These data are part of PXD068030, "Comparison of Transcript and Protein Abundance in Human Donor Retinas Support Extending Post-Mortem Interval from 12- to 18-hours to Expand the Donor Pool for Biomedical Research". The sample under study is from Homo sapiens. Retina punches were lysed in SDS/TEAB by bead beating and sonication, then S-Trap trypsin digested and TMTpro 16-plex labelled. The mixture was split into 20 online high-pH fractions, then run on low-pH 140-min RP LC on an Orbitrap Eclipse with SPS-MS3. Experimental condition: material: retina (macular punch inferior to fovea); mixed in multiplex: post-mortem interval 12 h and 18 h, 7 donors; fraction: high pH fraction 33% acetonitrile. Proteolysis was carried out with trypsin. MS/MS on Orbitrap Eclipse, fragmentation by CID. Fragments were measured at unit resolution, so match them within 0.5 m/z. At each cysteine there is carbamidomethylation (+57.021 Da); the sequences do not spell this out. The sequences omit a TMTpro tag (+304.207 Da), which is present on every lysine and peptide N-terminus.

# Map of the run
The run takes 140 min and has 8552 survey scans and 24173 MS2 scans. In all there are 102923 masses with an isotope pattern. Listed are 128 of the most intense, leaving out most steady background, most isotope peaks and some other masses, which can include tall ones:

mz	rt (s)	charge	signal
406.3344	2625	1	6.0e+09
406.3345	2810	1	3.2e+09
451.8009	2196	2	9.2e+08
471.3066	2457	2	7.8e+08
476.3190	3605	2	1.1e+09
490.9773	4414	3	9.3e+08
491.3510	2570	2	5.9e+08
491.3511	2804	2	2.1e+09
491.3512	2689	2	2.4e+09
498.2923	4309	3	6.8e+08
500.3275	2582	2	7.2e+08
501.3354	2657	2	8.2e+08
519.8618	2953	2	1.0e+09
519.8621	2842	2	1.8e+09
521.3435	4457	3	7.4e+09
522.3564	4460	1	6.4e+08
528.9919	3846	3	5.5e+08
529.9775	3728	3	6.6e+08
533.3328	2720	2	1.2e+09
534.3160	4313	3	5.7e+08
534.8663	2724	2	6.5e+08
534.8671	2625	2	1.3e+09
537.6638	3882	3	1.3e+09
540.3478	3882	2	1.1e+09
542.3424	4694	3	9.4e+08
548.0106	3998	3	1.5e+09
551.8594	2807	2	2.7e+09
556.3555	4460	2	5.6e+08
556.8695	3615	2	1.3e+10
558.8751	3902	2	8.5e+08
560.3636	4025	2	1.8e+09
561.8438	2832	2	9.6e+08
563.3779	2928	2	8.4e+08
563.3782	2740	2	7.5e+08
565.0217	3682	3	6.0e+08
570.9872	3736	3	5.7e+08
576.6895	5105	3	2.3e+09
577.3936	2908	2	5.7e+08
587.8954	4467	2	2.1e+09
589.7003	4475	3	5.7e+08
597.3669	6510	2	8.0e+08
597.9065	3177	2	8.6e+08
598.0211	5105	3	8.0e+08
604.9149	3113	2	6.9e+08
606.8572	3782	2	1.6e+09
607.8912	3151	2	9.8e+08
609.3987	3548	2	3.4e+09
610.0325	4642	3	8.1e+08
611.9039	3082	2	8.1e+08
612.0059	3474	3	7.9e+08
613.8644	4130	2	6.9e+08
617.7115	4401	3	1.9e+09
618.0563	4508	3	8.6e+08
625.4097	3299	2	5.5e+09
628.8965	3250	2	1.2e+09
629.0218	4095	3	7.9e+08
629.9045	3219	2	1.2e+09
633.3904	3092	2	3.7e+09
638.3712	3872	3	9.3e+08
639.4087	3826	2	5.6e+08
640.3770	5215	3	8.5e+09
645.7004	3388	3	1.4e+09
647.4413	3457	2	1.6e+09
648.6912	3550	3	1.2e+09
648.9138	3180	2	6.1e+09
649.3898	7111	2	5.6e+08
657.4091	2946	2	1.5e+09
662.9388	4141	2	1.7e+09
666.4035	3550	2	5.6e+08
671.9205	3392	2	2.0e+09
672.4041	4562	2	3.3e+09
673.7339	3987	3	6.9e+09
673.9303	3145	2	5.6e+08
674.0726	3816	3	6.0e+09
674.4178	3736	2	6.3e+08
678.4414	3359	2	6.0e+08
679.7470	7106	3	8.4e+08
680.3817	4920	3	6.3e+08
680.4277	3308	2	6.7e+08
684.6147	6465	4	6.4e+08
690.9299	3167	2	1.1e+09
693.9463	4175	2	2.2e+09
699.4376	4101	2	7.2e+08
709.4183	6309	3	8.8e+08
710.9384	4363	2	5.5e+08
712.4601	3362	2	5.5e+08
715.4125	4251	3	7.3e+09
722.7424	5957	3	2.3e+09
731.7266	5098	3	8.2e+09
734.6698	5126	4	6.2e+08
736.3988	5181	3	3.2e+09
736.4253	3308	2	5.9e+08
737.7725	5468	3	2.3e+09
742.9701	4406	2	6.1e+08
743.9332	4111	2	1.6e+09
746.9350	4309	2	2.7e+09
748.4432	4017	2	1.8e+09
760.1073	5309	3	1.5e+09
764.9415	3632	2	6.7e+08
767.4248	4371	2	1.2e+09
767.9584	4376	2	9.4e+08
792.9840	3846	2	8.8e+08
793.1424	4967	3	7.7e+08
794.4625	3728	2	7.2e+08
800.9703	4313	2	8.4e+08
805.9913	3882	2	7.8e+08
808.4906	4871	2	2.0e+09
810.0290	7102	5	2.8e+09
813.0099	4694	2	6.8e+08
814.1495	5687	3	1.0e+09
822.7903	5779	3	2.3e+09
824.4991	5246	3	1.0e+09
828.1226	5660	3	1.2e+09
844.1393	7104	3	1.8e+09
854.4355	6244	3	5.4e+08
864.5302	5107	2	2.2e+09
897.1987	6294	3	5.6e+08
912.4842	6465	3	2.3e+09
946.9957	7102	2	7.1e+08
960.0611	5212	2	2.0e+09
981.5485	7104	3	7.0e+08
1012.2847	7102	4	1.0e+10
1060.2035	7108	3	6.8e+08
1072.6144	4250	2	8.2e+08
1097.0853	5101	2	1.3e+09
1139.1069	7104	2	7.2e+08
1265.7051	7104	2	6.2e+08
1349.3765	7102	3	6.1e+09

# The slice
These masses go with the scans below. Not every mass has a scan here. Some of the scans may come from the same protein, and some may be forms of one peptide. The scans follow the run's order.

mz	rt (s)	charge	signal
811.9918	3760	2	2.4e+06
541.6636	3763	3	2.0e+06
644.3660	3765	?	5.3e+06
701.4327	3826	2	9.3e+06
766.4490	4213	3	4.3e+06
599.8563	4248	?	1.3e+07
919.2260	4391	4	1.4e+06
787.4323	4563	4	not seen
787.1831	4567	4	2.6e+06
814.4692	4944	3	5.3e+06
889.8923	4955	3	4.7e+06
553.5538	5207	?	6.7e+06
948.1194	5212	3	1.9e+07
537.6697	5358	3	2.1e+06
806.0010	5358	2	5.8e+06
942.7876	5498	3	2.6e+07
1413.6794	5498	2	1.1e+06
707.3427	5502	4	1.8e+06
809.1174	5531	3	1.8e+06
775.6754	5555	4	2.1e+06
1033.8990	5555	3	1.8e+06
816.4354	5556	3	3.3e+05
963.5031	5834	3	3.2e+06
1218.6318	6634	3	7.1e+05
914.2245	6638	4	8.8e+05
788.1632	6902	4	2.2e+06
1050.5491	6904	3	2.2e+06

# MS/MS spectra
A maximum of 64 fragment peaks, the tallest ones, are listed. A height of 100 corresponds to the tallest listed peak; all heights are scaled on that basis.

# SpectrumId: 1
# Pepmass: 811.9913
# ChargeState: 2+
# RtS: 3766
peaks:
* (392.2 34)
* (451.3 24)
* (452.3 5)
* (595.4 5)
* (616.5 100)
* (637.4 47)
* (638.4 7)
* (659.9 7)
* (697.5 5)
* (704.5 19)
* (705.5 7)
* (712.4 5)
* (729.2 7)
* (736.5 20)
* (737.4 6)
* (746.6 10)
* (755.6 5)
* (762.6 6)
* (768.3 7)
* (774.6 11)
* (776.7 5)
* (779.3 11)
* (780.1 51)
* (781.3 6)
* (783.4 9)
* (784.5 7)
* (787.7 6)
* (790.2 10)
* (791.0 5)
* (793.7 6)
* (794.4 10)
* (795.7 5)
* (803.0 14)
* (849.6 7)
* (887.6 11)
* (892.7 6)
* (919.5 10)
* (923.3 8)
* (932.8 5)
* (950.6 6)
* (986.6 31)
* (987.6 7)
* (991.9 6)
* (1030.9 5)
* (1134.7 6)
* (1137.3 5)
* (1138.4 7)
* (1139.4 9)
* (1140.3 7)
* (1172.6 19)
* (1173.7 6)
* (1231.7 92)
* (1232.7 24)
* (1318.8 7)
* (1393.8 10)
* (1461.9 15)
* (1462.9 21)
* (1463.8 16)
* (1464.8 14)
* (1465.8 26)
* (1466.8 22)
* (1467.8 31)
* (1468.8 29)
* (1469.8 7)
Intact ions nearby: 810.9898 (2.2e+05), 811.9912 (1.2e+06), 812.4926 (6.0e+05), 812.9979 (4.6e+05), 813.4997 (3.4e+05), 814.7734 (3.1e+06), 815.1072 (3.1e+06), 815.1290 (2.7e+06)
Annotation: 451.3: y1+ +K, 637.4: y2+ +W, 736.5: y3+ +V, 849.6: y4+ +L, 950.6: y5+ +T, 1134.7: y7+ +PS, 1231.7: y8+ +P, 616.5: y8++, 392.2: b1+ +S, 887.6: b6+, 986.6: b7+ +V, 1172.6: b8+ +W, 803.0: prec-H2O++, 452.3: y1+ isotope, 638.4: y2+ isotope, 737.4: y3+ isotope, 987.6: b7+ isotope, 1173.7: b8+ isotope, 1232.7: y8+ isotope
Best candidate: SPPSTLVWK (near certain, 99%)
Protein: Lamin-B2 (LMNB2, Q03252)

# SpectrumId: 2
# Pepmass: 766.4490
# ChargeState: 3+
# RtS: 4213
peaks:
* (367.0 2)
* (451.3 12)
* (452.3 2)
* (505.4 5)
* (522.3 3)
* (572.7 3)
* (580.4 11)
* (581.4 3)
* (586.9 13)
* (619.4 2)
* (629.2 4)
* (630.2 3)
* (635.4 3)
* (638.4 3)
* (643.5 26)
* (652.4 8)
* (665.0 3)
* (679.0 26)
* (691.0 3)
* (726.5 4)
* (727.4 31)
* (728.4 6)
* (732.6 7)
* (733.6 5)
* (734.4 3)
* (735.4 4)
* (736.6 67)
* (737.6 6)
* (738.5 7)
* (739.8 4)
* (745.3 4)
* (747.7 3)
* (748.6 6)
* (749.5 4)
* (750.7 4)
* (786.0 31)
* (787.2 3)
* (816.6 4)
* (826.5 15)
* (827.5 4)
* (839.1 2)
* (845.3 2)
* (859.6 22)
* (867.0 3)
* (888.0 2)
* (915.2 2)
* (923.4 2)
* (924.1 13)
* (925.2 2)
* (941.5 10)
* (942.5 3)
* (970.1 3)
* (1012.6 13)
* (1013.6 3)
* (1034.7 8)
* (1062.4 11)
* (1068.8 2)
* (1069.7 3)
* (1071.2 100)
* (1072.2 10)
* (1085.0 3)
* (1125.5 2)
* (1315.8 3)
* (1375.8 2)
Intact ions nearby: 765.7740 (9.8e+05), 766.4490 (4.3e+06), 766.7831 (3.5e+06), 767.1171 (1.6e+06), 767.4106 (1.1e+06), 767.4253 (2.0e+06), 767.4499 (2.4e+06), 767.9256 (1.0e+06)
Annotation: 451.3: y1+ +K, 580.4: y2+ +E, 727.4: y3+ +F, 826.5: y4+ +V, 941.5: y5+ +D, 1012.6: y6+ +A, 505.4: b4++, 586.9: b5++ +Y, 643.5: b6++ +L, 679.0: b7++ +A, 736.6: b8++ +D, 786.0: b9++ +V, 859.6: b10++ +F, 924.1: b11++ +E, 452.3: y1+ isotope, 581.4: y2+ isotope, 728.4: y3+ isotope, 827.5: y4+ isotope, 942.5: y5+ isotope, 1013.6: y6+ isotope
Best candidate: KGTNYLADVFEK (near certain, 99%)
Protein: Protein S100-A7 (S100A7, P31151)

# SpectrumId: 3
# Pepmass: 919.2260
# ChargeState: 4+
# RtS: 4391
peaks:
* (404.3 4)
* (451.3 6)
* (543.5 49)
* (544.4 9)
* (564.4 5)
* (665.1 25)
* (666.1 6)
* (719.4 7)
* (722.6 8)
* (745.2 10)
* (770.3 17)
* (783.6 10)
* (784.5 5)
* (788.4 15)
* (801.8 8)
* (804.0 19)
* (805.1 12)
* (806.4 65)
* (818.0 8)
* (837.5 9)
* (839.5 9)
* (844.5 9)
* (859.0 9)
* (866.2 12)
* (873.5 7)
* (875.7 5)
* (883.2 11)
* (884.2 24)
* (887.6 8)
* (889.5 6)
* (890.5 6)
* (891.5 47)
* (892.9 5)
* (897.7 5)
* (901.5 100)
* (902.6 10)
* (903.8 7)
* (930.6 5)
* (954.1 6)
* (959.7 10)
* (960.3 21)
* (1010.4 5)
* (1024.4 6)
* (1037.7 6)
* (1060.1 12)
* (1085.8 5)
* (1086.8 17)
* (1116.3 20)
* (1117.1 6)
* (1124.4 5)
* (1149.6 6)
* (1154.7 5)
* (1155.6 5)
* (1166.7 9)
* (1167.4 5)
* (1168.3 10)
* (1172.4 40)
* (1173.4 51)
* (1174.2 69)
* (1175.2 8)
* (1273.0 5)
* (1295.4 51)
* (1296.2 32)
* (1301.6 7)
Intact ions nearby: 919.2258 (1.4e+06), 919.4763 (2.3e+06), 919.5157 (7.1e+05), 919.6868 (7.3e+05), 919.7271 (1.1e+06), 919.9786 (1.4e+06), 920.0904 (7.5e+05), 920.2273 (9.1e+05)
Annotation: 1085.8: y8+, 543.5: y8++, 665.1: y11++ +AGN(+0.98), 722.6: y12++ +D, 844.5: y14++ +ED, 901.5: y15++ +N, 1149.6: y19++, 1116.3: b17++, 1173.4: b18++ +D, 1295.4: b21++ +AGN(+0.98), 1060.1: b24+++ +GVK
Best candidate: LWCAAGVNLSGWRPNEDDAGN(+0.98)GVKPAPGR (long shot, 30%); or other (likely, 70%)
Protein: C-Jun-amino-terminal kinase-interacting protein 3 (MAPK8IP3, Q9UPT6), if the peptide is right

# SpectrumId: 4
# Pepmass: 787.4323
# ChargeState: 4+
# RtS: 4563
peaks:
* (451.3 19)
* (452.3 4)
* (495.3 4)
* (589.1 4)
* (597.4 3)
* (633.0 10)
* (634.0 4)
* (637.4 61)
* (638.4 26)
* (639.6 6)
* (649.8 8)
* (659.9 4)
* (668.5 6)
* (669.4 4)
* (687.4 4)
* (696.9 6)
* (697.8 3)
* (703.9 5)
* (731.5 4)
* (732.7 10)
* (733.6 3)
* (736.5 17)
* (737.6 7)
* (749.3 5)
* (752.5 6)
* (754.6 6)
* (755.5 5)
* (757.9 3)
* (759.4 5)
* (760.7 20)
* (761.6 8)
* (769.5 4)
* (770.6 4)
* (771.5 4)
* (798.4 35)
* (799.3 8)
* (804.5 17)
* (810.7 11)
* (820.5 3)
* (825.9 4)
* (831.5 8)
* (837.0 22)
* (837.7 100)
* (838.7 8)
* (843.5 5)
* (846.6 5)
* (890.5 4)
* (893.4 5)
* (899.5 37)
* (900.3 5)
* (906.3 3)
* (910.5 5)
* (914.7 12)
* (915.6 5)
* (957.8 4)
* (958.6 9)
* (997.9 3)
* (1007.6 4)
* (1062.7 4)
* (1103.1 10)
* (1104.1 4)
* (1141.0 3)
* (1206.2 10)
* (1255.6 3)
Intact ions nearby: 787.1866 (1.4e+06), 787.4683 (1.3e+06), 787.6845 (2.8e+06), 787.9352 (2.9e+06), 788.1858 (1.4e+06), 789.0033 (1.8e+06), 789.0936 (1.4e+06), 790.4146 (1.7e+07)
Annotation: 451.3: y1+ +K, 637.4: y2+ +W, 736.5: y3+ +V, 1007.6: b7+, 633.0: b9++ +WA, 732.7: b12++ +AGA, 810.7: b14++ +GV, 914.7: b16++ +AH, 831.5: y4-H2O+, 804.5: y12-H2O++, 890.5: b6-H2O+, 837.0: b15-H2O++, 452.3: y1+ isotope, 638.4: y2+ isotope, 737.6: y3+ isotope
Best candidate: AGQM(+15.99)VTVWAAGAGVAHSPPSTLVWK with an M+1 precursor (toss-up, 55%); or other (toss-up, 45%)
Protein: Lamin-B2 (LMNB2, Q03252), if the peptide is right

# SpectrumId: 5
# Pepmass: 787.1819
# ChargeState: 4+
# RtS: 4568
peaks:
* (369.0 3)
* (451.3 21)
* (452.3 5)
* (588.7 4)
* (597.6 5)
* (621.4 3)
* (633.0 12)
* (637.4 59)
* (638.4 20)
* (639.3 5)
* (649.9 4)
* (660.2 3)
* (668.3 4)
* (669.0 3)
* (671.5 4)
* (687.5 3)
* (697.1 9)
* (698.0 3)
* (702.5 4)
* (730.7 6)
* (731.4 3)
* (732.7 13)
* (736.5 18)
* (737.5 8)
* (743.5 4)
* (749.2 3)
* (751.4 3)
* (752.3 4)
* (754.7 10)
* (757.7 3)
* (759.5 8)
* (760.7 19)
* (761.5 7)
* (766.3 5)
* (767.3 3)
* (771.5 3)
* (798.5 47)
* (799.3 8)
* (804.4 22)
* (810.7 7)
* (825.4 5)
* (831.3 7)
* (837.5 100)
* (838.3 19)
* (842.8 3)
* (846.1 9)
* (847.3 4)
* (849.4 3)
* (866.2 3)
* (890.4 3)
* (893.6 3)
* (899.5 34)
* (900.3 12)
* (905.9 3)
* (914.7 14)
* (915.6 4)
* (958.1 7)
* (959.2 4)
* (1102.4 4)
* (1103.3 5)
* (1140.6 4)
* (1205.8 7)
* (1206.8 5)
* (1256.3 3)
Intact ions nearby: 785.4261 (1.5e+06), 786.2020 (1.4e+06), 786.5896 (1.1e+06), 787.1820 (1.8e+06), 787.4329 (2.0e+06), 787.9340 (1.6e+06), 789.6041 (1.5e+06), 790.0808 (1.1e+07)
Relative to scan 1, the neutral mass is about 1522.73 Da heavier. Recurring here: that scan's y1+, y2+, y3+ and y4+.
Annotation: 451.3: y1+ +K, 637.4: y2+ +W, 736.5: y3+ +V, 849.4: y4+ +L, 633.0: b9++, 697.1: b11++ +AG, 732.7: b12++ +A, 760.7: b13++ +G, 846.1: b15++ +VA, 914.7: b16++ +H, 958.1: b17++ +S, 1205.8: b22++, 452.3: y1+ isotope, 638.4: y2+ isotope, 737.5: y3+ isotope
Best candidate: AGQM(+15.99)VTVWAAGAGVAHSPPSTLVWK (very likely, 90%)
Protein: Lamin-B2 (LMNB2, Q03252)

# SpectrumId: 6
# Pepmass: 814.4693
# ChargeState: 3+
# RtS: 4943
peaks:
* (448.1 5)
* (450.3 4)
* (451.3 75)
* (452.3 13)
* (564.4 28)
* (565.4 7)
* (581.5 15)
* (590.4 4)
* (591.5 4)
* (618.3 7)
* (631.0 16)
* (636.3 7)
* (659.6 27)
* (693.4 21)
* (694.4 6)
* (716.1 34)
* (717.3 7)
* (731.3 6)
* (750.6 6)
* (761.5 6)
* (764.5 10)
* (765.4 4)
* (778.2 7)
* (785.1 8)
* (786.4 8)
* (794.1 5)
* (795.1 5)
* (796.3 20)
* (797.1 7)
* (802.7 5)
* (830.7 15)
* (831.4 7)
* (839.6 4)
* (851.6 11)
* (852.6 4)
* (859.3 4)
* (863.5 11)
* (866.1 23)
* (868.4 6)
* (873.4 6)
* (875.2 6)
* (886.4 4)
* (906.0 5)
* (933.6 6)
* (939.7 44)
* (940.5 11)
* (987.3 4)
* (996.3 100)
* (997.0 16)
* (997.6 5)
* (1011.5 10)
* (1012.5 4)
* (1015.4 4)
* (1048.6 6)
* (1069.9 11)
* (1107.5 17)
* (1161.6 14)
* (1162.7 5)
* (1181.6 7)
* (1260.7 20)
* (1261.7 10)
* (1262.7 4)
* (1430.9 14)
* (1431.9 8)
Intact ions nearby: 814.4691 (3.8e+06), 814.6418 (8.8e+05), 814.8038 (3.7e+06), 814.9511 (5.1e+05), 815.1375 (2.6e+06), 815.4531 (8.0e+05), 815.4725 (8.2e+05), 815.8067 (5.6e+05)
Annotation: 451.3: y1+ +K, 564.4: y2+ +I, 693.4: y3+ +E, 851.6: y5+ +SA, 1011.5: y6+ +C, 1181.6: y8+ +GL, 761.5: y11++ +QIV, 590.4: b3+ +LTA, 863.5: b6+ +SSV, 1048.6: b8+ +GQ, 1161.6: b9+ +I, 581.5: b9++, 1260.7: b10+ +V, 631.0: b10++, 659.6: b11++ +G, 1430.9: b12+ +L, 716.1: b12++, 796.3: b13++ +C, 939.7: b16++ +SAE, 996.3: b17++ +I, 866.1: b15-H2O++, 764.5: y4+ or b5+, 830.7: y13-H2O++ or b14-H2O++, 452.3: y1+ isotope, 565.4: y2+ isotope, 694.4: y3+ isotope, 852.6: y5+ isotope, 1162.7: b9+ isotope, 1261.7: b10+ isotope, 1431.9: b12+ isotope
Best candidate: LTASSVGQIVGLCSAEIK (near certain, 99%)
Protein: Coiled-coil domain-containing protein 93 (CCDC93, Q567U6)

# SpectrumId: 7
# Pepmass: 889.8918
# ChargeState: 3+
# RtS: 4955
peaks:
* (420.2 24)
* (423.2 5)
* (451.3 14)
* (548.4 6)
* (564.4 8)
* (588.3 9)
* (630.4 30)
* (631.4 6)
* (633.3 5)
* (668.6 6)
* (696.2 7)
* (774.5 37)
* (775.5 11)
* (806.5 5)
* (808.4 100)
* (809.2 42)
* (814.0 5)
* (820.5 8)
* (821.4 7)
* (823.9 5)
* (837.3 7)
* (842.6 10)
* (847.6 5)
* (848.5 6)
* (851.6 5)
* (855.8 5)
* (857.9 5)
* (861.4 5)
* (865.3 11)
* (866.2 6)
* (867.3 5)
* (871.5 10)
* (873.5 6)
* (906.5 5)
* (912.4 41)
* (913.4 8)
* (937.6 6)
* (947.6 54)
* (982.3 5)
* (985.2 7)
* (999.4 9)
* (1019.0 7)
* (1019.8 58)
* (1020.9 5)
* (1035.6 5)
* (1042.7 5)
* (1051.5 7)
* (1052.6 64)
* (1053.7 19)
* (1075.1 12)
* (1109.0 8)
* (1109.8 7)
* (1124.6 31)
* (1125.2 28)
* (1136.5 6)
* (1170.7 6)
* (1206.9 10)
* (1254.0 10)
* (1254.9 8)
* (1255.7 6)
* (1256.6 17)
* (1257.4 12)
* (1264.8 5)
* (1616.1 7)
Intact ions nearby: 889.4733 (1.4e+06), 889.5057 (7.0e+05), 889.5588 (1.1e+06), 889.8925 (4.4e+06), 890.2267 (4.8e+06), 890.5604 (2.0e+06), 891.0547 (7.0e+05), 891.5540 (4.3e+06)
Annotation: 451.3: y1+ +K, 564.4: y2+ +L, 774.5: y4+ +PI, 1206.9: y5+ +K, 1616.1: y9+, 808.4: y9++, 1019.8: y13++, 1124.6: y15++ +PL, 420.2: b1+ +D, 630.4: b3+ +PL, 937.6: b6+ +PPL, 947.6: b12++, 806.5: b5-H2O+, 1052.6: b7+ or b14++, 631.4: b3+ isotope, 775.5: y4+ isotope
Best candidate: DPLPPLDPQAIKPILK (near certain, 99%)
Protein: Stalled ribosome sensor GCN1 (GCN1, Q92616)

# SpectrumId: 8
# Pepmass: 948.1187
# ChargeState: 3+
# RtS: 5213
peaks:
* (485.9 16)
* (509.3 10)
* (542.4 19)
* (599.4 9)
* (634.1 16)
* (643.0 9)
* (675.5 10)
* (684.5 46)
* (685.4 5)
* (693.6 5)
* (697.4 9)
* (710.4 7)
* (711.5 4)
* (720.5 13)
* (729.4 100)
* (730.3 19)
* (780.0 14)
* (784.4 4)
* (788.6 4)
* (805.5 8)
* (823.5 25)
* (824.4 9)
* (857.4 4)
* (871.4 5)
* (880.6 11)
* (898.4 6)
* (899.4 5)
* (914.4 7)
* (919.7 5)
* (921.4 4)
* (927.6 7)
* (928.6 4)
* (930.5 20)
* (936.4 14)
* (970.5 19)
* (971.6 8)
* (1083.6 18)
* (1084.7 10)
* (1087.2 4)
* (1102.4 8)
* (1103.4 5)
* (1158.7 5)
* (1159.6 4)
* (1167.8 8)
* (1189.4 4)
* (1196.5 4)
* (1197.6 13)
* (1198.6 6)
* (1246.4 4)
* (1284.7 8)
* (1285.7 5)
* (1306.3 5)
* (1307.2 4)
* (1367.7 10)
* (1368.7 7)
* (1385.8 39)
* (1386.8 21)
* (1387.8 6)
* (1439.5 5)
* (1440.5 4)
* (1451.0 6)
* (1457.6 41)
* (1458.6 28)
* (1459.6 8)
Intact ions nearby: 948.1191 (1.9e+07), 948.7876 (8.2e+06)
Annotation: 509.3: y5+, 697.4: y7+ +GM, 784.4: y8+ +S, 898.4: y10+ +GG, 1102.4: y12+ +GM(+15.99), 1189.4: y13+ +S, 1246.4: y14+ +G, 1457.6: y17+ +PGG, 729.4: y17++, 780.0: y18++ +T, 880.6: y20++ +NS, 710.4: b3+ +YIE, 970.5: b5+ +LF, 485.9: b5++, 1083.6: b6+ +L, 542.4: b6++, 1197.6: b7+ +N, 599.4: b7++, 1284.7: b8+ +S, 1385.8: b9+ +T, 1167.8: b21++, 1306.3: b24++ +GGY, 720.5: y17-H2O++, 805.5: b4-H2O+, 1367.7: b9-H2O+, 823.5: b4+ or y19++, 971.6: b5+ isotope, 1084.7: b6+ isotope, 1103.4: y12+ isotope, 1198.6: b7+ isotope, 1285.7: b8+ isotope, 1386.8: b9+ isotope, 1458.6: y17+ isotope
Best candidate: YIELFLNSTPGGGSGM(+15.99)GGSGMGGYGR (very likely, 95%)
Protein: Heterogeneous nuclear ribonucleoprotein H3 (HNRNPH3, P31942)

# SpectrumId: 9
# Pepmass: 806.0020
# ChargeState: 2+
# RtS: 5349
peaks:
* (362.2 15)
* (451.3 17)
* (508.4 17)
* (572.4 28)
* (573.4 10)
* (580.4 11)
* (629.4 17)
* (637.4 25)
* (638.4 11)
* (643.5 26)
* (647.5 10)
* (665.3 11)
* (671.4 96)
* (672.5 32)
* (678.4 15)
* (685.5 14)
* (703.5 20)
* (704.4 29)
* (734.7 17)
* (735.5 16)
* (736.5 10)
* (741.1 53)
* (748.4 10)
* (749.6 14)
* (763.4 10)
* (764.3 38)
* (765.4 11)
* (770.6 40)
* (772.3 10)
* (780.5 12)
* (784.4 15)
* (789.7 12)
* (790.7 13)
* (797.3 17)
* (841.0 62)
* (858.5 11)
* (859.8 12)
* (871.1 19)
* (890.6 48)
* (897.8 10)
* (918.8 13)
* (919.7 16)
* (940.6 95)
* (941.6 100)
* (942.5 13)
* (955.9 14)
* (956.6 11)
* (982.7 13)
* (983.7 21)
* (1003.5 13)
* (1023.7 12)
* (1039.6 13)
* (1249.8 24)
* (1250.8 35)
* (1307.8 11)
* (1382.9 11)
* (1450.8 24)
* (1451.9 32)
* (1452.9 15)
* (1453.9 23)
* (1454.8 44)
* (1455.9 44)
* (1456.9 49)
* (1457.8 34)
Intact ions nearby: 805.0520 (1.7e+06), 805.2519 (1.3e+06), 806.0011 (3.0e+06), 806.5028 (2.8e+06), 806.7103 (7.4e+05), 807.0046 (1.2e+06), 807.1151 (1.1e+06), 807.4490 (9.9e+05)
Annotation: 629.4: y5+, 940.6: y8+ +PTL, 1039.6: y9+ +V, 1249.8: y11+ +PL, 362.2: b1+ +G, 572.4: b3+ +PL, 671.4: b4+ +V, 982.7: b7+ +PTL, 643.5: a4+, 797.3: prec-H2O++, 573.4: b3+ isotope, 672.5: b4+ isotope
Best candidate: GPLVPTLPFPLR (very likely, 90%)
Protein: Chromobox protein homolog 7 (CBX7, O95931)

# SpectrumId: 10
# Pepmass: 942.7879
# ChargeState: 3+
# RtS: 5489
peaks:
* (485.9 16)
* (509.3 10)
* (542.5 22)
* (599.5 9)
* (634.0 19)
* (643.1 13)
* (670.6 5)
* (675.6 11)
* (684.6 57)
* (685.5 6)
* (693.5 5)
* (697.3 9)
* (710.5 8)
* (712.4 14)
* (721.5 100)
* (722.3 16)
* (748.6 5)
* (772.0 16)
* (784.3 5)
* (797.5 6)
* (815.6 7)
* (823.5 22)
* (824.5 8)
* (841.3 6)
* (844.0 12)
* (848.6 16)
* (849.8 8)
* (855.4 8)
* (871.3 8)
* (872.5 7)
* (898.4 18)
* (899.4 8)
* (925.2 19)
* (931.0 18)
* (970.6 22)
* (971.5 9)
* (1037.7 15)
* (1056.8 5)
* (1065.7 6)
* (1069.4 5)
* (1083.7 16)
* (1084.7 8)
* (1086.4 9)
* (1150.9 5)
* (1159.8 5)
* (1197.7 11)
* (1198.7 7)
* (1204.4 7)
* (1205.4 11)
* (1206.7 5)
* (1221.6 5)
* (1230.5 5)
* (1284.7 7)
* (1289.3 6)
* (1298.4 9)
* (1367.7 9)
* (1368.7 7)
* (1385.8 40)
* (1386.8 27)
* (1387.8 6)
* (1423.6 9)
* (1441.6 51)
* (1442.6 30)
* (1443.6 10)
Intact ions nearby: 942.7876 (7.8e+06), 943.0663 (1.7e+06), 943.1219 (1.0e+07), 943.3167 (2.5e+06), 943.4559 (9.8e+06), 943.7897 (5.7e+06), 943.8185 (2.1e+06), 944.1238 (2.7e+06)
Compared with scan 8, this peptide measures about 15.99 Da lighter. Shared peaks include that scan's b7+, b7++, b8+, b9+, y5+, y7+, y8+ and y10+. Moved by the same mass, divided by the ion's charge: scan 8's b21++ to 1159.8, b24++ to 1298.4, y12+ to 1086.4, y14+ to 1230.5, y17+ to 1441.6.
Annotation: 509.3: y5+, 697.3: y7+ +GM, 784.3: y8+ +S, 841.3: y9+ +G, 898.4: y10+ +G, 1086.4: y12+ +GM, 1230.5: y14+ +GS, 1441.6: y17+ +PGG, 721.5: y17++, 772.0: y18++ +T, 815.6: y19++ +S, 710.5: b3+ +YIE, 823.5: b4+ +L, 970.6: b5+ +F, 485.9: b5++, 1083.7: b6+ +L, 542.5: b6++, 1197.7: b7+ +N, 599.5: b7++, 1284.7: b8+ +S, 1385.8: b9+ +T, 1159.8: b21++, 1298.4: b24++ +GGY, 1069.4: y12-NH3+, 1423.6: y17-H2O+, 712.4: y17-H2O++, 1367.7: b9-H2O+, 1289.3: b24-H2O++, 824.5: b4+ isotope, 971.5: b5+ isotope, 1084.7: b6+ isotope, 1198.7: b7+ isotope, 1386.8: b9+ isotope, 1442.6: y17+ isotope
Best candidate: YIELFLNSTPGGGSGMGGSGMGGYGR (near certain, 99%)
Protein: Heterogeneous nuclear ribonucleoprotein H3 (HNRNPH3, P31942)

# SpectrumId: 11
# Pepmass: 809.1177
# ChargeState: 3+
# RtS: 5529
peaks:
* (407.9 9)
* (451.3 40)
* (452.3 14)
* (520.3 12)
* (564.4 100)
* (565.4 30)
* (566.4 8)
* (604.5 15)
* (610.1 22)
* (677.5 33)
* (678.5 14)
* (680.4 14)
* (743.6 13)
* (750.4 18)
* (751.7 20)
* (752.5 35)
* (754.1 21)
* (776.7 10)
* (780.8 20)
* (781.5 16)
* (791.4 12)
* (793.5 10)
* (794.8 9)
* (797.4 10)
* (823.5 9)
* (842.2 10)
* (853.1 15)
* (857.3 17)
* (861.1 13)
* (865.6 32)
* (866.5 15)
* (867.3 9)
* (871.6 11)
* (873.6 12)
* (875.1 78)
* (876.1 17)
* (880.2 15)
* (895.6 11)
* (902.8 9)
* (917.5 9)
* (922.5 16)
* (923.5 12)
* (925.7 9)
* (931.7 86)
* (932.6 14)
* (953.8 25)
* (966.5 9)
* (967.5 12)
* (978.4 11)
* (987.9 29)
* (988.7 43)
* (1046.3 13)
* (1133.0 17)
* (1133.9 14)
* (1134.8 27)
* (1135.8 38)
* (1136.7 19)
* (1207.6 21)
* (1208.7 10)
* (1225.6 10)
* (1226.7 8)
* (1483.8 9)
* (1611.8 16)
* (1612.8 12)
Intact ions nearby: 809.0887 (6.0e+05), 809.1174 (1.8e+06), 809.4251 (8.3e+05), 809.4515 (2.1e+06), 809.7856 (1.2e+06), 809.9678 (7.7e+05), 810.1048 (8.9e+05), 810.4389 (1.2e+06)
Annotation: 451.3: y1+ +K, 564.4: y2+ +L, 677.5: y3+ +I, 407.9: y4++ +H, 610.1: y7++ +YLQ, 780.8: y10++ +LND, 953.8: y13++ +MVD, 520.3: b2+ +TN, 750.4: b4+ +MV, 865.6: b5+ +D, 1207.6: b8+ +LND, 604.5: b8++, 1483.8: b10+ +YL, 1611.8: b11+ +Q, 875.1: b12++ +H, 931.7: b13++ +I, 987.9: b14++ +L, 797.4: b11-H2O++, 922.5: b13-H2O++, 452.3: y1+ isotope, 565.4: y2+ isotope, 678.5: y3+ isotope, 866.5: b5+ isotope, 1208.7: b8+ isotope, 1612.8: b11+ isotope
Best candidate: TNMVDLNDYLQHILK (near certain, 99%)
Protein: Coatomer subunit beta (COPB1, P53618)

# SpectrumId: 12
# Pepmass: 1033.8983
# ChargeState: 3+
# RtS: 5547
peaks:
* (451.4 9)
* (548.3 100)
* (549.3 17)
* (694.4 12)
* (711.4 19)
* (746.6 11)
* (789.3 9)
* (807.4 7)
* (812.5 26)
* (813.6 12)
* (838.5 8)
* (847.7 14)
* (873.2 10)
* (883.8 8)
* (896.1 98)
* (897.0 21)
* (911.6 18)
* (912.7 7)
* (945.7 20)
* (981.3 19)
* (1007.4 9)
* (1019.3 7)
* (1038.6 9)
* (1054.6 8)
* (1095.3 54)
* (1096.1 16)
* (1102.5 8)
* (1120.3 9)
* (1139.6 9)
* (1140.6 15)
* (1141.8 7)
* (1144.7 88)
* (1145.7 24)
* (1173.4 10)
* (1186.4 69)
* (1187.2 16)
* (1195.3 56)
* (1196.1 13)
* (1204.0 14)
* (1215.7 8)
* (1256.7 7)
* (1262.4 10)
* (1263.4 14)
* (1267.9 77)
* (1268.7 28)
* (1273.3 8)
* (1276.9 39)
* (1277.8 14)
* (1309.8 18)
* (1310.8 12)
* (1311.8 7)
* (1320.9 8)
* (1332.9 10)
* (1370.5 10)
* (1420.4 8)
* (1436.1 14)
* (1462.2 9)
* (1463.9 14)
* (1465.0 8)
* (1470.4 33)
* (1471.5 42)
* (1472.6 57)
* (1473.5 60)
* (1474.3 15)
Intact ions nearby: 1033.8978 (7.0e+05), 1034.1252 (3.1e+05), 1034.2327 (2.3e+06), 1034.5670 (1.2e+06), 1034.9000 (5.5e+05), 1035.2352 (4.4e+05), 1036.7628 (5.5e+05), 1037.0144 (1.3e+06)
Annotation: 451.4: y1+ +K, 548.3: y2+ +P, 711.4: y3+ +Y, 812.5: y4+ +T, 911.6: y5+ +V, 1309.8: y8+ +VWI, 981.3: y14++, 1054.6: y15++ +F, 1204.0: y18++ +IAN, 1332.9: y20++ +EE, 694.4: b3+ +MEE, 807.4: b4+ +I, 1139.6: b7+ +ANF, 746.6: b10++ +PVR, 838.5: b12++ +PS, 896.1: b13++ +D, 945.7: b14++ +V, 1038.6: b15++ +W, 1095.3: b16++ +I, 1144.7: b17++ +V, 1195.3: b18++ +T, 1276.9: b19++ +Y, 1102.5: y16-H2O++, 789.3: b4-H2O+, 1186.4: b18-H2O++, 1267.9: y19++ or b19-H2O++, 549.3: y2+ isotope, 813.6: y4+ isotope, 912.7: y5+ isotope, 1310.8: y8+ isotope
Best candidate: MEEIANFPVRPSDVWIVTYPK (near certain, 99%)
Protein: Sulfotransferase 4A1 (SULT4A1, Q9BR01)

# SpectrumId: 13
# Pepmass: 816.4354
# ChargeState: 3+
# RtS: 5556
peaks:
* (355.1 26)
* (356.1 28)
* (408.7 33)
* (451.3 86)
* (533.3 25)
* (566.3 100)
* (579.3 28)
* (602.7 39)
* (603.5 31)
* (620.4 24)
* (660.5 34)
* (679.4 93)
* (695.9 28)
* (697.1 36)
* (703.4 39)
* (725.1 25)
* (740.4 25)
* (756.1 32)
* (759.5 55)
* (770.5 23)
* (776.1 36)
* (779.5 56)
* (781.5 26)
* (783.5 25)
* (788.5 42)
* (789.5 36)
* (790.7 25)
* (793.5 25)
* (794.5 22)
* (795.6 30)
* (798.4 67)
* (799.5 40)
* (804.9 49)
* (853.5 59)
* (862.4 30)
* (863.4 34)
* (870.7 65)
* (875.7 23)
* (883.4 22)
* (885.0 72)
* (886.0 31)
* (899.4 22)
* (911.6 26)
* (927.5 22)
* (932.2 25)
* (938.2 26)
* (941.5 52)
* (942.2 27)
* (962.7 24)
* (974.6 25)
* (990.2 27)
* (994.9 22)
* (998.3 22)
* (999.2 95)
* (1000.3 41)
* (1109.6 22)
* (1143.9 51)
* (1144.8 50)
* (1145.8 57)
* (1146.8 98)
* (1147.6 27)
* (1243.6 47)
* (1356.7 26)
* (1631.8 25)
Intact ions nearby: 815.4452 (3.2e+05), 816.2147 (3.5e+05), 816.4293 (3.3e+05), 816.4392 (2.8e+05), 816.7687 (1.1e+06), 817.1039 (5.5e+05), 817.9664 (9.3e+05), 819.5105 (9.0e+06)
Annotation: 451.3: y1+ +K, 566.3: y2+ +D, 679.4: y3+ +L, 408.7: y4++ +H, 602.7: y7++ +IFQ, 660.5: y8++ +D, 740.4: b4+, 853.5: b5+ +L, 1243.6: b8+ +FQD, 1356.7: b9+ +I, 1631.8: b11+ +FQ, 885.0: b12++ +H, 941.5: b13++ +L, 999.2: b14++ +D, 927.5: y5-NH3+, 990.2: b14-H2O++
Best candidate: SSCTLFQDIFQHLDK (near certain, 99%)
Protein: Multiple inositol polyphosphate phosphatase 1 (MINPP1, Q9UNW1)

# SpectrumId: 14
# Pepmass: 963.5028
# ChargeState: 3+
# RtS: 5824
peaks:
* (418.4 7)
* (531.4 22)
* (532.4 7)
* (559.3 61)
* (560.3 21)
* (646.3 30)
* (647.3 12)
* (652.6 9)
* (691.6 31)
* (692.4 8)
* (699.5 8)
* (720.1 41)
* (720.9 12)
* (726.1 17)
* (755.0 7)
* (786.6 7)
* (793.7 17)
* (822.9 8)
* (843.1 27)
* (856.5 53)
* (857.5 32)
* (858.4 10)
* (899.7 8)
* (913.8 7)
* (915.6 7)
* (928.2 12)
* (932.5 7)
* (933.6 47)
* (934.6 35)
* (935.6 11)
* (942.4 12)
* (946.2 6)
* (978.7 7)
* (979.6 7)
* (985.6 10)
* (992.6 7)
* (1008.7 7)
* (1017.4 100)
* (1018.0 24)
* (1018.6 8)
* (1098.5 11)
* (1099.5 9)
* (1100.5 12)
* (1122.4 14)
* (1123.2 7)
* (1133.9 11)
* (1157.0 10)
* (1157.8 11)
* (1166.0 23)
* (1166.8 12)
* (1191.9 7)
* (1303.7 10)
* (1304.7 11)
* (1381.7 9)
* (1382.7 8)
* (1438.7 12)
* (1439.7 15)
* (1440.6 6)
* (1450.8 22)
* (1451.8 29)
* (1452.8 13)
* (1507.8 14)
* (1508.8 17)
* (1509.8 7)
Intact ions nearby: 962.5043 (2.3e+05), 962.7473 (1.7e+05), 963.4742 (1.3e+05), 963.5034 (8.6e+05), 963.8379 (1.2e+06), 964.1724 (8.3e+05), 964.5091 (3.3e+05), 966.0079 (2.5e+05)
Annotation: 559.3: y5+, 646.3: y6+ +S, 856.5: y8+ +PL, 1098.5: y10+ +NQ, 1381.7: y13+ +PGE, 691.6: y13++, 1438.7: y14+ +G, 720.1: y14++, 793.7: y15++ +F, 978.7: y18++ +PCI, 418.4: b1+ +L, 531.4: b2+ +L, 699.5: b4+ +PA, 786.6: b5+ +S, 933.6: b6+ +F, 1303.7: b9+ +PCI, 652.6: b9++, 1450.8: b10+ +F, 726.1: b10++, 1507.8: b11+ +G, 1017.4: b16++, 1166.0: b19++ +PLS, 915.6: b6-H2O+, 532.4: b2+ isotope, 560.3: y5+ isotope, 647.3: y6+ isotope, 857.5: y8+ isotope, 934.6: b6+ isotope, 1099.5: y10+ isotope, 1382.7: y13+ isotope
Best candidate: LLPASFPCIFGPGENQPLSPEASR (near certain, 99%)
Protein: 5-oxoprolinase (OPLAH, O14841)

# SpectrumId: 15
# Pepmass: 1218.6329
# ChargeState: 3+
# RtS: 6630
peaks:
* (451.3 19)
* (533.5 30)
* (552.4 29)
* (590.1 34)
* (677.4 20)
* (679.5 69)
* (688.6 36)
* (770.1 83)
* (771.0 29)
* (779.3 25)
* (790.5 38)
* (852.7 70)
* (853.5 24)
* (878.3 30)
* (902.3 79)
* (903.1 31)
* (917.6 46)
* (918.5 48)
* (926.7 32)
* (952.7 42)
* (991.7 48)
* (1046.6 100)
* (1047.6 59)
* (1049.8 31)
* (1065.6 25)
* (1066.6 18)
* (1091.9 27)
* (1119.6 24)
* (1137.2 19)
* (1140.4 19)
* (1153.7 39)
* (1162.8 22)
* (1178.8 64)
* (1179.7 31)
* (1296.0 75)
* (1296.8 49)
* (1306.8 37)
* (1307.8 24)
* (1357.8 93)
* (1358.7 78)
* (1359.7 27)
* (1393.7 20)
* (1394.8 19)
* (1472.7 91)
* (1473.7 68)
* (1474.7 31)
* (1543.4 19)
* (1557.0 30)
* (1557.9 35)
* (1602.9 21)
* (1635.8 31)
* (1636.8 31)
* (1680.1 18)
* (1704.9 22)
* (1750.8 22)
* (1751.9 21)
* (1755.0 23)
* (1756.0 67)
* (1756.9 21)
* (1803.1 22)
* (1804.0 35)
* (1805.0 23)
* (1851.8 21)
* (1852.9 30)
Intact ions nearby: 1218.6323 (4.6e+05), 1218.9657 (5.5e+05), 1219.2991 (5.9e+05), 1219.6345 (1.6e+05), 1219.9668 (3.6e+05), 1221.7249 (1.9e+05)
Annotation: 451.3: y1+ +K, 552.4: y2+ +T, 917.6: y5+ +DSY, 1046.6: y6+ +E, 1357.8: y9+ +PTI, 679.5: y9++, 1472.7: y10+ +D, 1635.8: y11+ +Y, 1750.8: y12+ +D, 1851.8: y13+ +T, 926.7: y13++, 1049.8: y15++ +FV, 677.4: b4+, 790.5: b5+ +I, 918.5: b6+ +Q, 1065.6: b7+ +F, 1178.8: b8+ +I, 1306.8: b9+ +Q, 1393.7: b10+ +S, 1557.0: b11+ +Y, 1803.1: b13+ +FV, 902.3: b13++, 952.7: b14++ +T, 1091.9: b16++ +DY, 1047.6: y6+ isotope, 1066.6: b7+ isotope, 1179.7: b8+ isotope, 1307.8: b9+ isotope, 1358.7: y9+ isotope, 1394.8: b10+ isotope, 1473.7: y10+ isotope, 1557.9: b11+ isotope, 1636.8: y11+ isotope, 1751.9: y12+ isotope
Best candidate: SALTIQFIQSYFVTDYDPTIEDSYTK (near certain, 99%)
Protein: Ras-related protein R-Ras2 (RRAS2, P62070)

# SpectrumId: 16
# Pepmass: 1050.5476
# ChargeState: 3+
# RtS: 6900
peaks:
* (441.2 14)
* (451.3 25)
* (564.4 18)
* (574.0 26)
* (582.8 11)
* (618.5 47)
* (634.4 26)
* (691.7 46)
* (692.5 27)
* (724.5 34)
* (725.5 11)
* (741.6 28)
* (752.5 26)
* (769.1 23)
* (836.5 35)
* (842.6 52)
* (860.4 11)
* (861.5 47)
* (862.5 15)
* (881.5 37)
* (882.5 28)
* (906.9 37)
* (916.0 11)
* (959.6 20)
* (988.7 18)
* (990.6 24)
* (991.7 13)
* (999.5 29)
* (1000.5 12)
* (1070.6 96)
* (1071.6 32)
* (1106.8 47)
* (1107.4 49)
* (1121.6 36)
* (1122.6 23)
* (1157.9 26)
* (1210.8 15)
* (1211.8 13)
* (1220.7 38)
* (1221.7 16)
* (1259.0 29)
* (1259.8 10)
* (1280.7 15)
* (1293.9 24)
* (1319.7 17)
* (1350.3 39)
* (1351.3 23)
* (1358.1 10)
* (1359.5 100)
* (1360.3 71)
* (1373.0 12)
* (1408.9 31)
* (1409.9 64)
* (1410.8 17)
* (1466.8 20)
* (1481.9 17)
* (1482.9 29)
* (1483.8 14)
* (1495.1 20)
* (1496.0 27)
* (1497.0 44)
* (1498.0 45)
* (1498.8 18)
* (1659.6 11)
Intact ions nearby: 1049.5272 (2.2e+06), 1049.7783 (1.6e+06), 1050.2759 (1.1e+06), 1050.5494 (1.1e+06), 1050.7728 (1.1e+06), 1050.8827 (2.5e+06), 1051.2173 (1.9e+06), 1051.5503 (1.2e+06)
Annotation: 451.3: y1+ +K, 564.4: y2+ +L, 724.5: y3+ +C, 861.5: y4+ +H, 990.6: y5+ +E, 1121.6: y6+ +M, 1220.7: y7+ +V, 1319.7: y8+ +V, 1466.8: y9+ +F, 1157.9: y16++, 1259.0: y18++ +SD, 1373.0: y20++ +LD, 634.4: b3+ +TLD, 836.5: b5+ +SD, 999.5: b6+ +Y, 1070.6: b7+ +A, 1280.7: b9+ +PL, 769.1: b11++ +QQ, 842.6: b12++ +F, 916.0: b13++ +F, 1293.9: b19++, 1350.3: b20++ +L, 725.5: y3+ isotope, 862.5: y4+ isotope, 991.7: y5+ isotope, 1000.5: b6+ isotope, 1071.6: b7+ isotope, 1122.6: y6+ isotope, 1221.7: y7+ isotope
Best candidate: TLDSDYAPLQQFFVVMEHCLK (near certain, 99%)
Protein: Protein RUFY3 (RUFY3, Q7L099)

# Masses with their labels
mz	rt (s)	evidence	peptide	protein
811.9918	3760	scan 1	SPPSTLVWK	LMNB2
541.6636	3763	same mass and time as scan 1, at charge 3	SPPSTLVWK	LMNB2
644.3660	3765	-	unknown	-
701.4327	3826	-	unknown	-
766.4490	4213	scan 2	KGTNYLADVFEK	S100A7
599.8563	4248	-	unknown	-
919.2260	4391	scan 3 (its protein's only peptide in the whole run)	LWCAAGVNLSGWRPNEDDAGN(+0.98)GVKPAPGR (only a guess)	MAPK8IP3, if the peptide is right (rests on one peptide)
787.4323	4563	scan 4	AGQM(+15.99)VTVWAAGAGVAHSPPSTLVWK with an M+1 precursor (uncertain)	LMNB2, if the peptide is right
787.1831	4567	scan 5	AGQM(+15.99)VTVWAAGAGVAHSPPSTLVWK	LMNB2
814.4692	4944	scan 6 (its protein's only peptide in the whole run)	LTASSVGQIVGLCSAEIK	CCDC93 (rests on one peptide)
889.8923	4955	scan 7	DPLPPLDPQAIKPILK	GCN1
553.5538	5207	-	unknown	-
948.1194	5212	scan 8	YIELFLNSTPGGGSGM(+15.99)GGSGMGGYGR	HNRNPH3
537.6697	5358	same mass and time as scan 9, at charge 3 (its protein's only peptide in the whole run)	GPLVPTLPFPLR	CBX7 (rests on one peptide)
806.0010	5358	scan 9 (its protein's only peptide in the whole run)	GPLVPTLPFPLR	CBX7 (rests on one peptide)
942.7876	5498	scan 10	YIELFLNSTPGGGSGMGGSGMGGYGR	HNRNPH3
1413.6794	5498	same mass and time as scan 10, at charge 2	YIELFLNSTPGGGSGMGGSGMGGYGR	HNRNPH3
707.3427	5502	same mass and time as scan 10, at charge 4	YIELFLNSTPGGGSGMGGSGMGGYGR	HNRNPH3
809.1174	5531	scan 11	TNMVDLNDYLQHILK	COPB1
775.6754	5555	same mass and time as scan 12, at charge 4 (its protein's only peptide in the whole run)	MEEIANFPVRPSDVWIVTYPK	SULT4A1 (rests on one peptide)
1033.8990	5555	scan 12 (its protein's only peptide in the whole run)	MEEIANFPVRPSDVWIVTYPK	SULT4A1 (rests on one peptide)
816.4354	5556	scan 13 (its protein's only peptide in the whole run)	SSCTLFQDIFQHLDK	MINPP1 (rests on one peptide)
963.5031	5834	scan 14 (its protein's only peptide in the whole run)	LLPASFPCIFGPGENQPLSPEASR	OPLAH (rests on one peptide)
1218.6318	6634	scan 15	SALTIQFIQSYFVTDYDPTIEDSYTK	RRAS2
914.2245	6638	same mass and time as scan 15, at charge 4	SALTIQFIQSYFVTDYDPTIEDSYTK	RRAS2
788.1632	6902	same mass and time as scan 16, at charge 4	TLDSDYAPLQQFFVVMEHCLK	RUFY3
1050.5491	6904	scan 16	TLDSDYAPLQQFFVVMEHCLK	RUFY3

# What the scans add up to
- Scans 1 and 5: 2 peptides of Lamin-B2 (LMNB2, Q03252). These scans cover residues 525-549 of its 620 residues. Scan 4 may belong here too.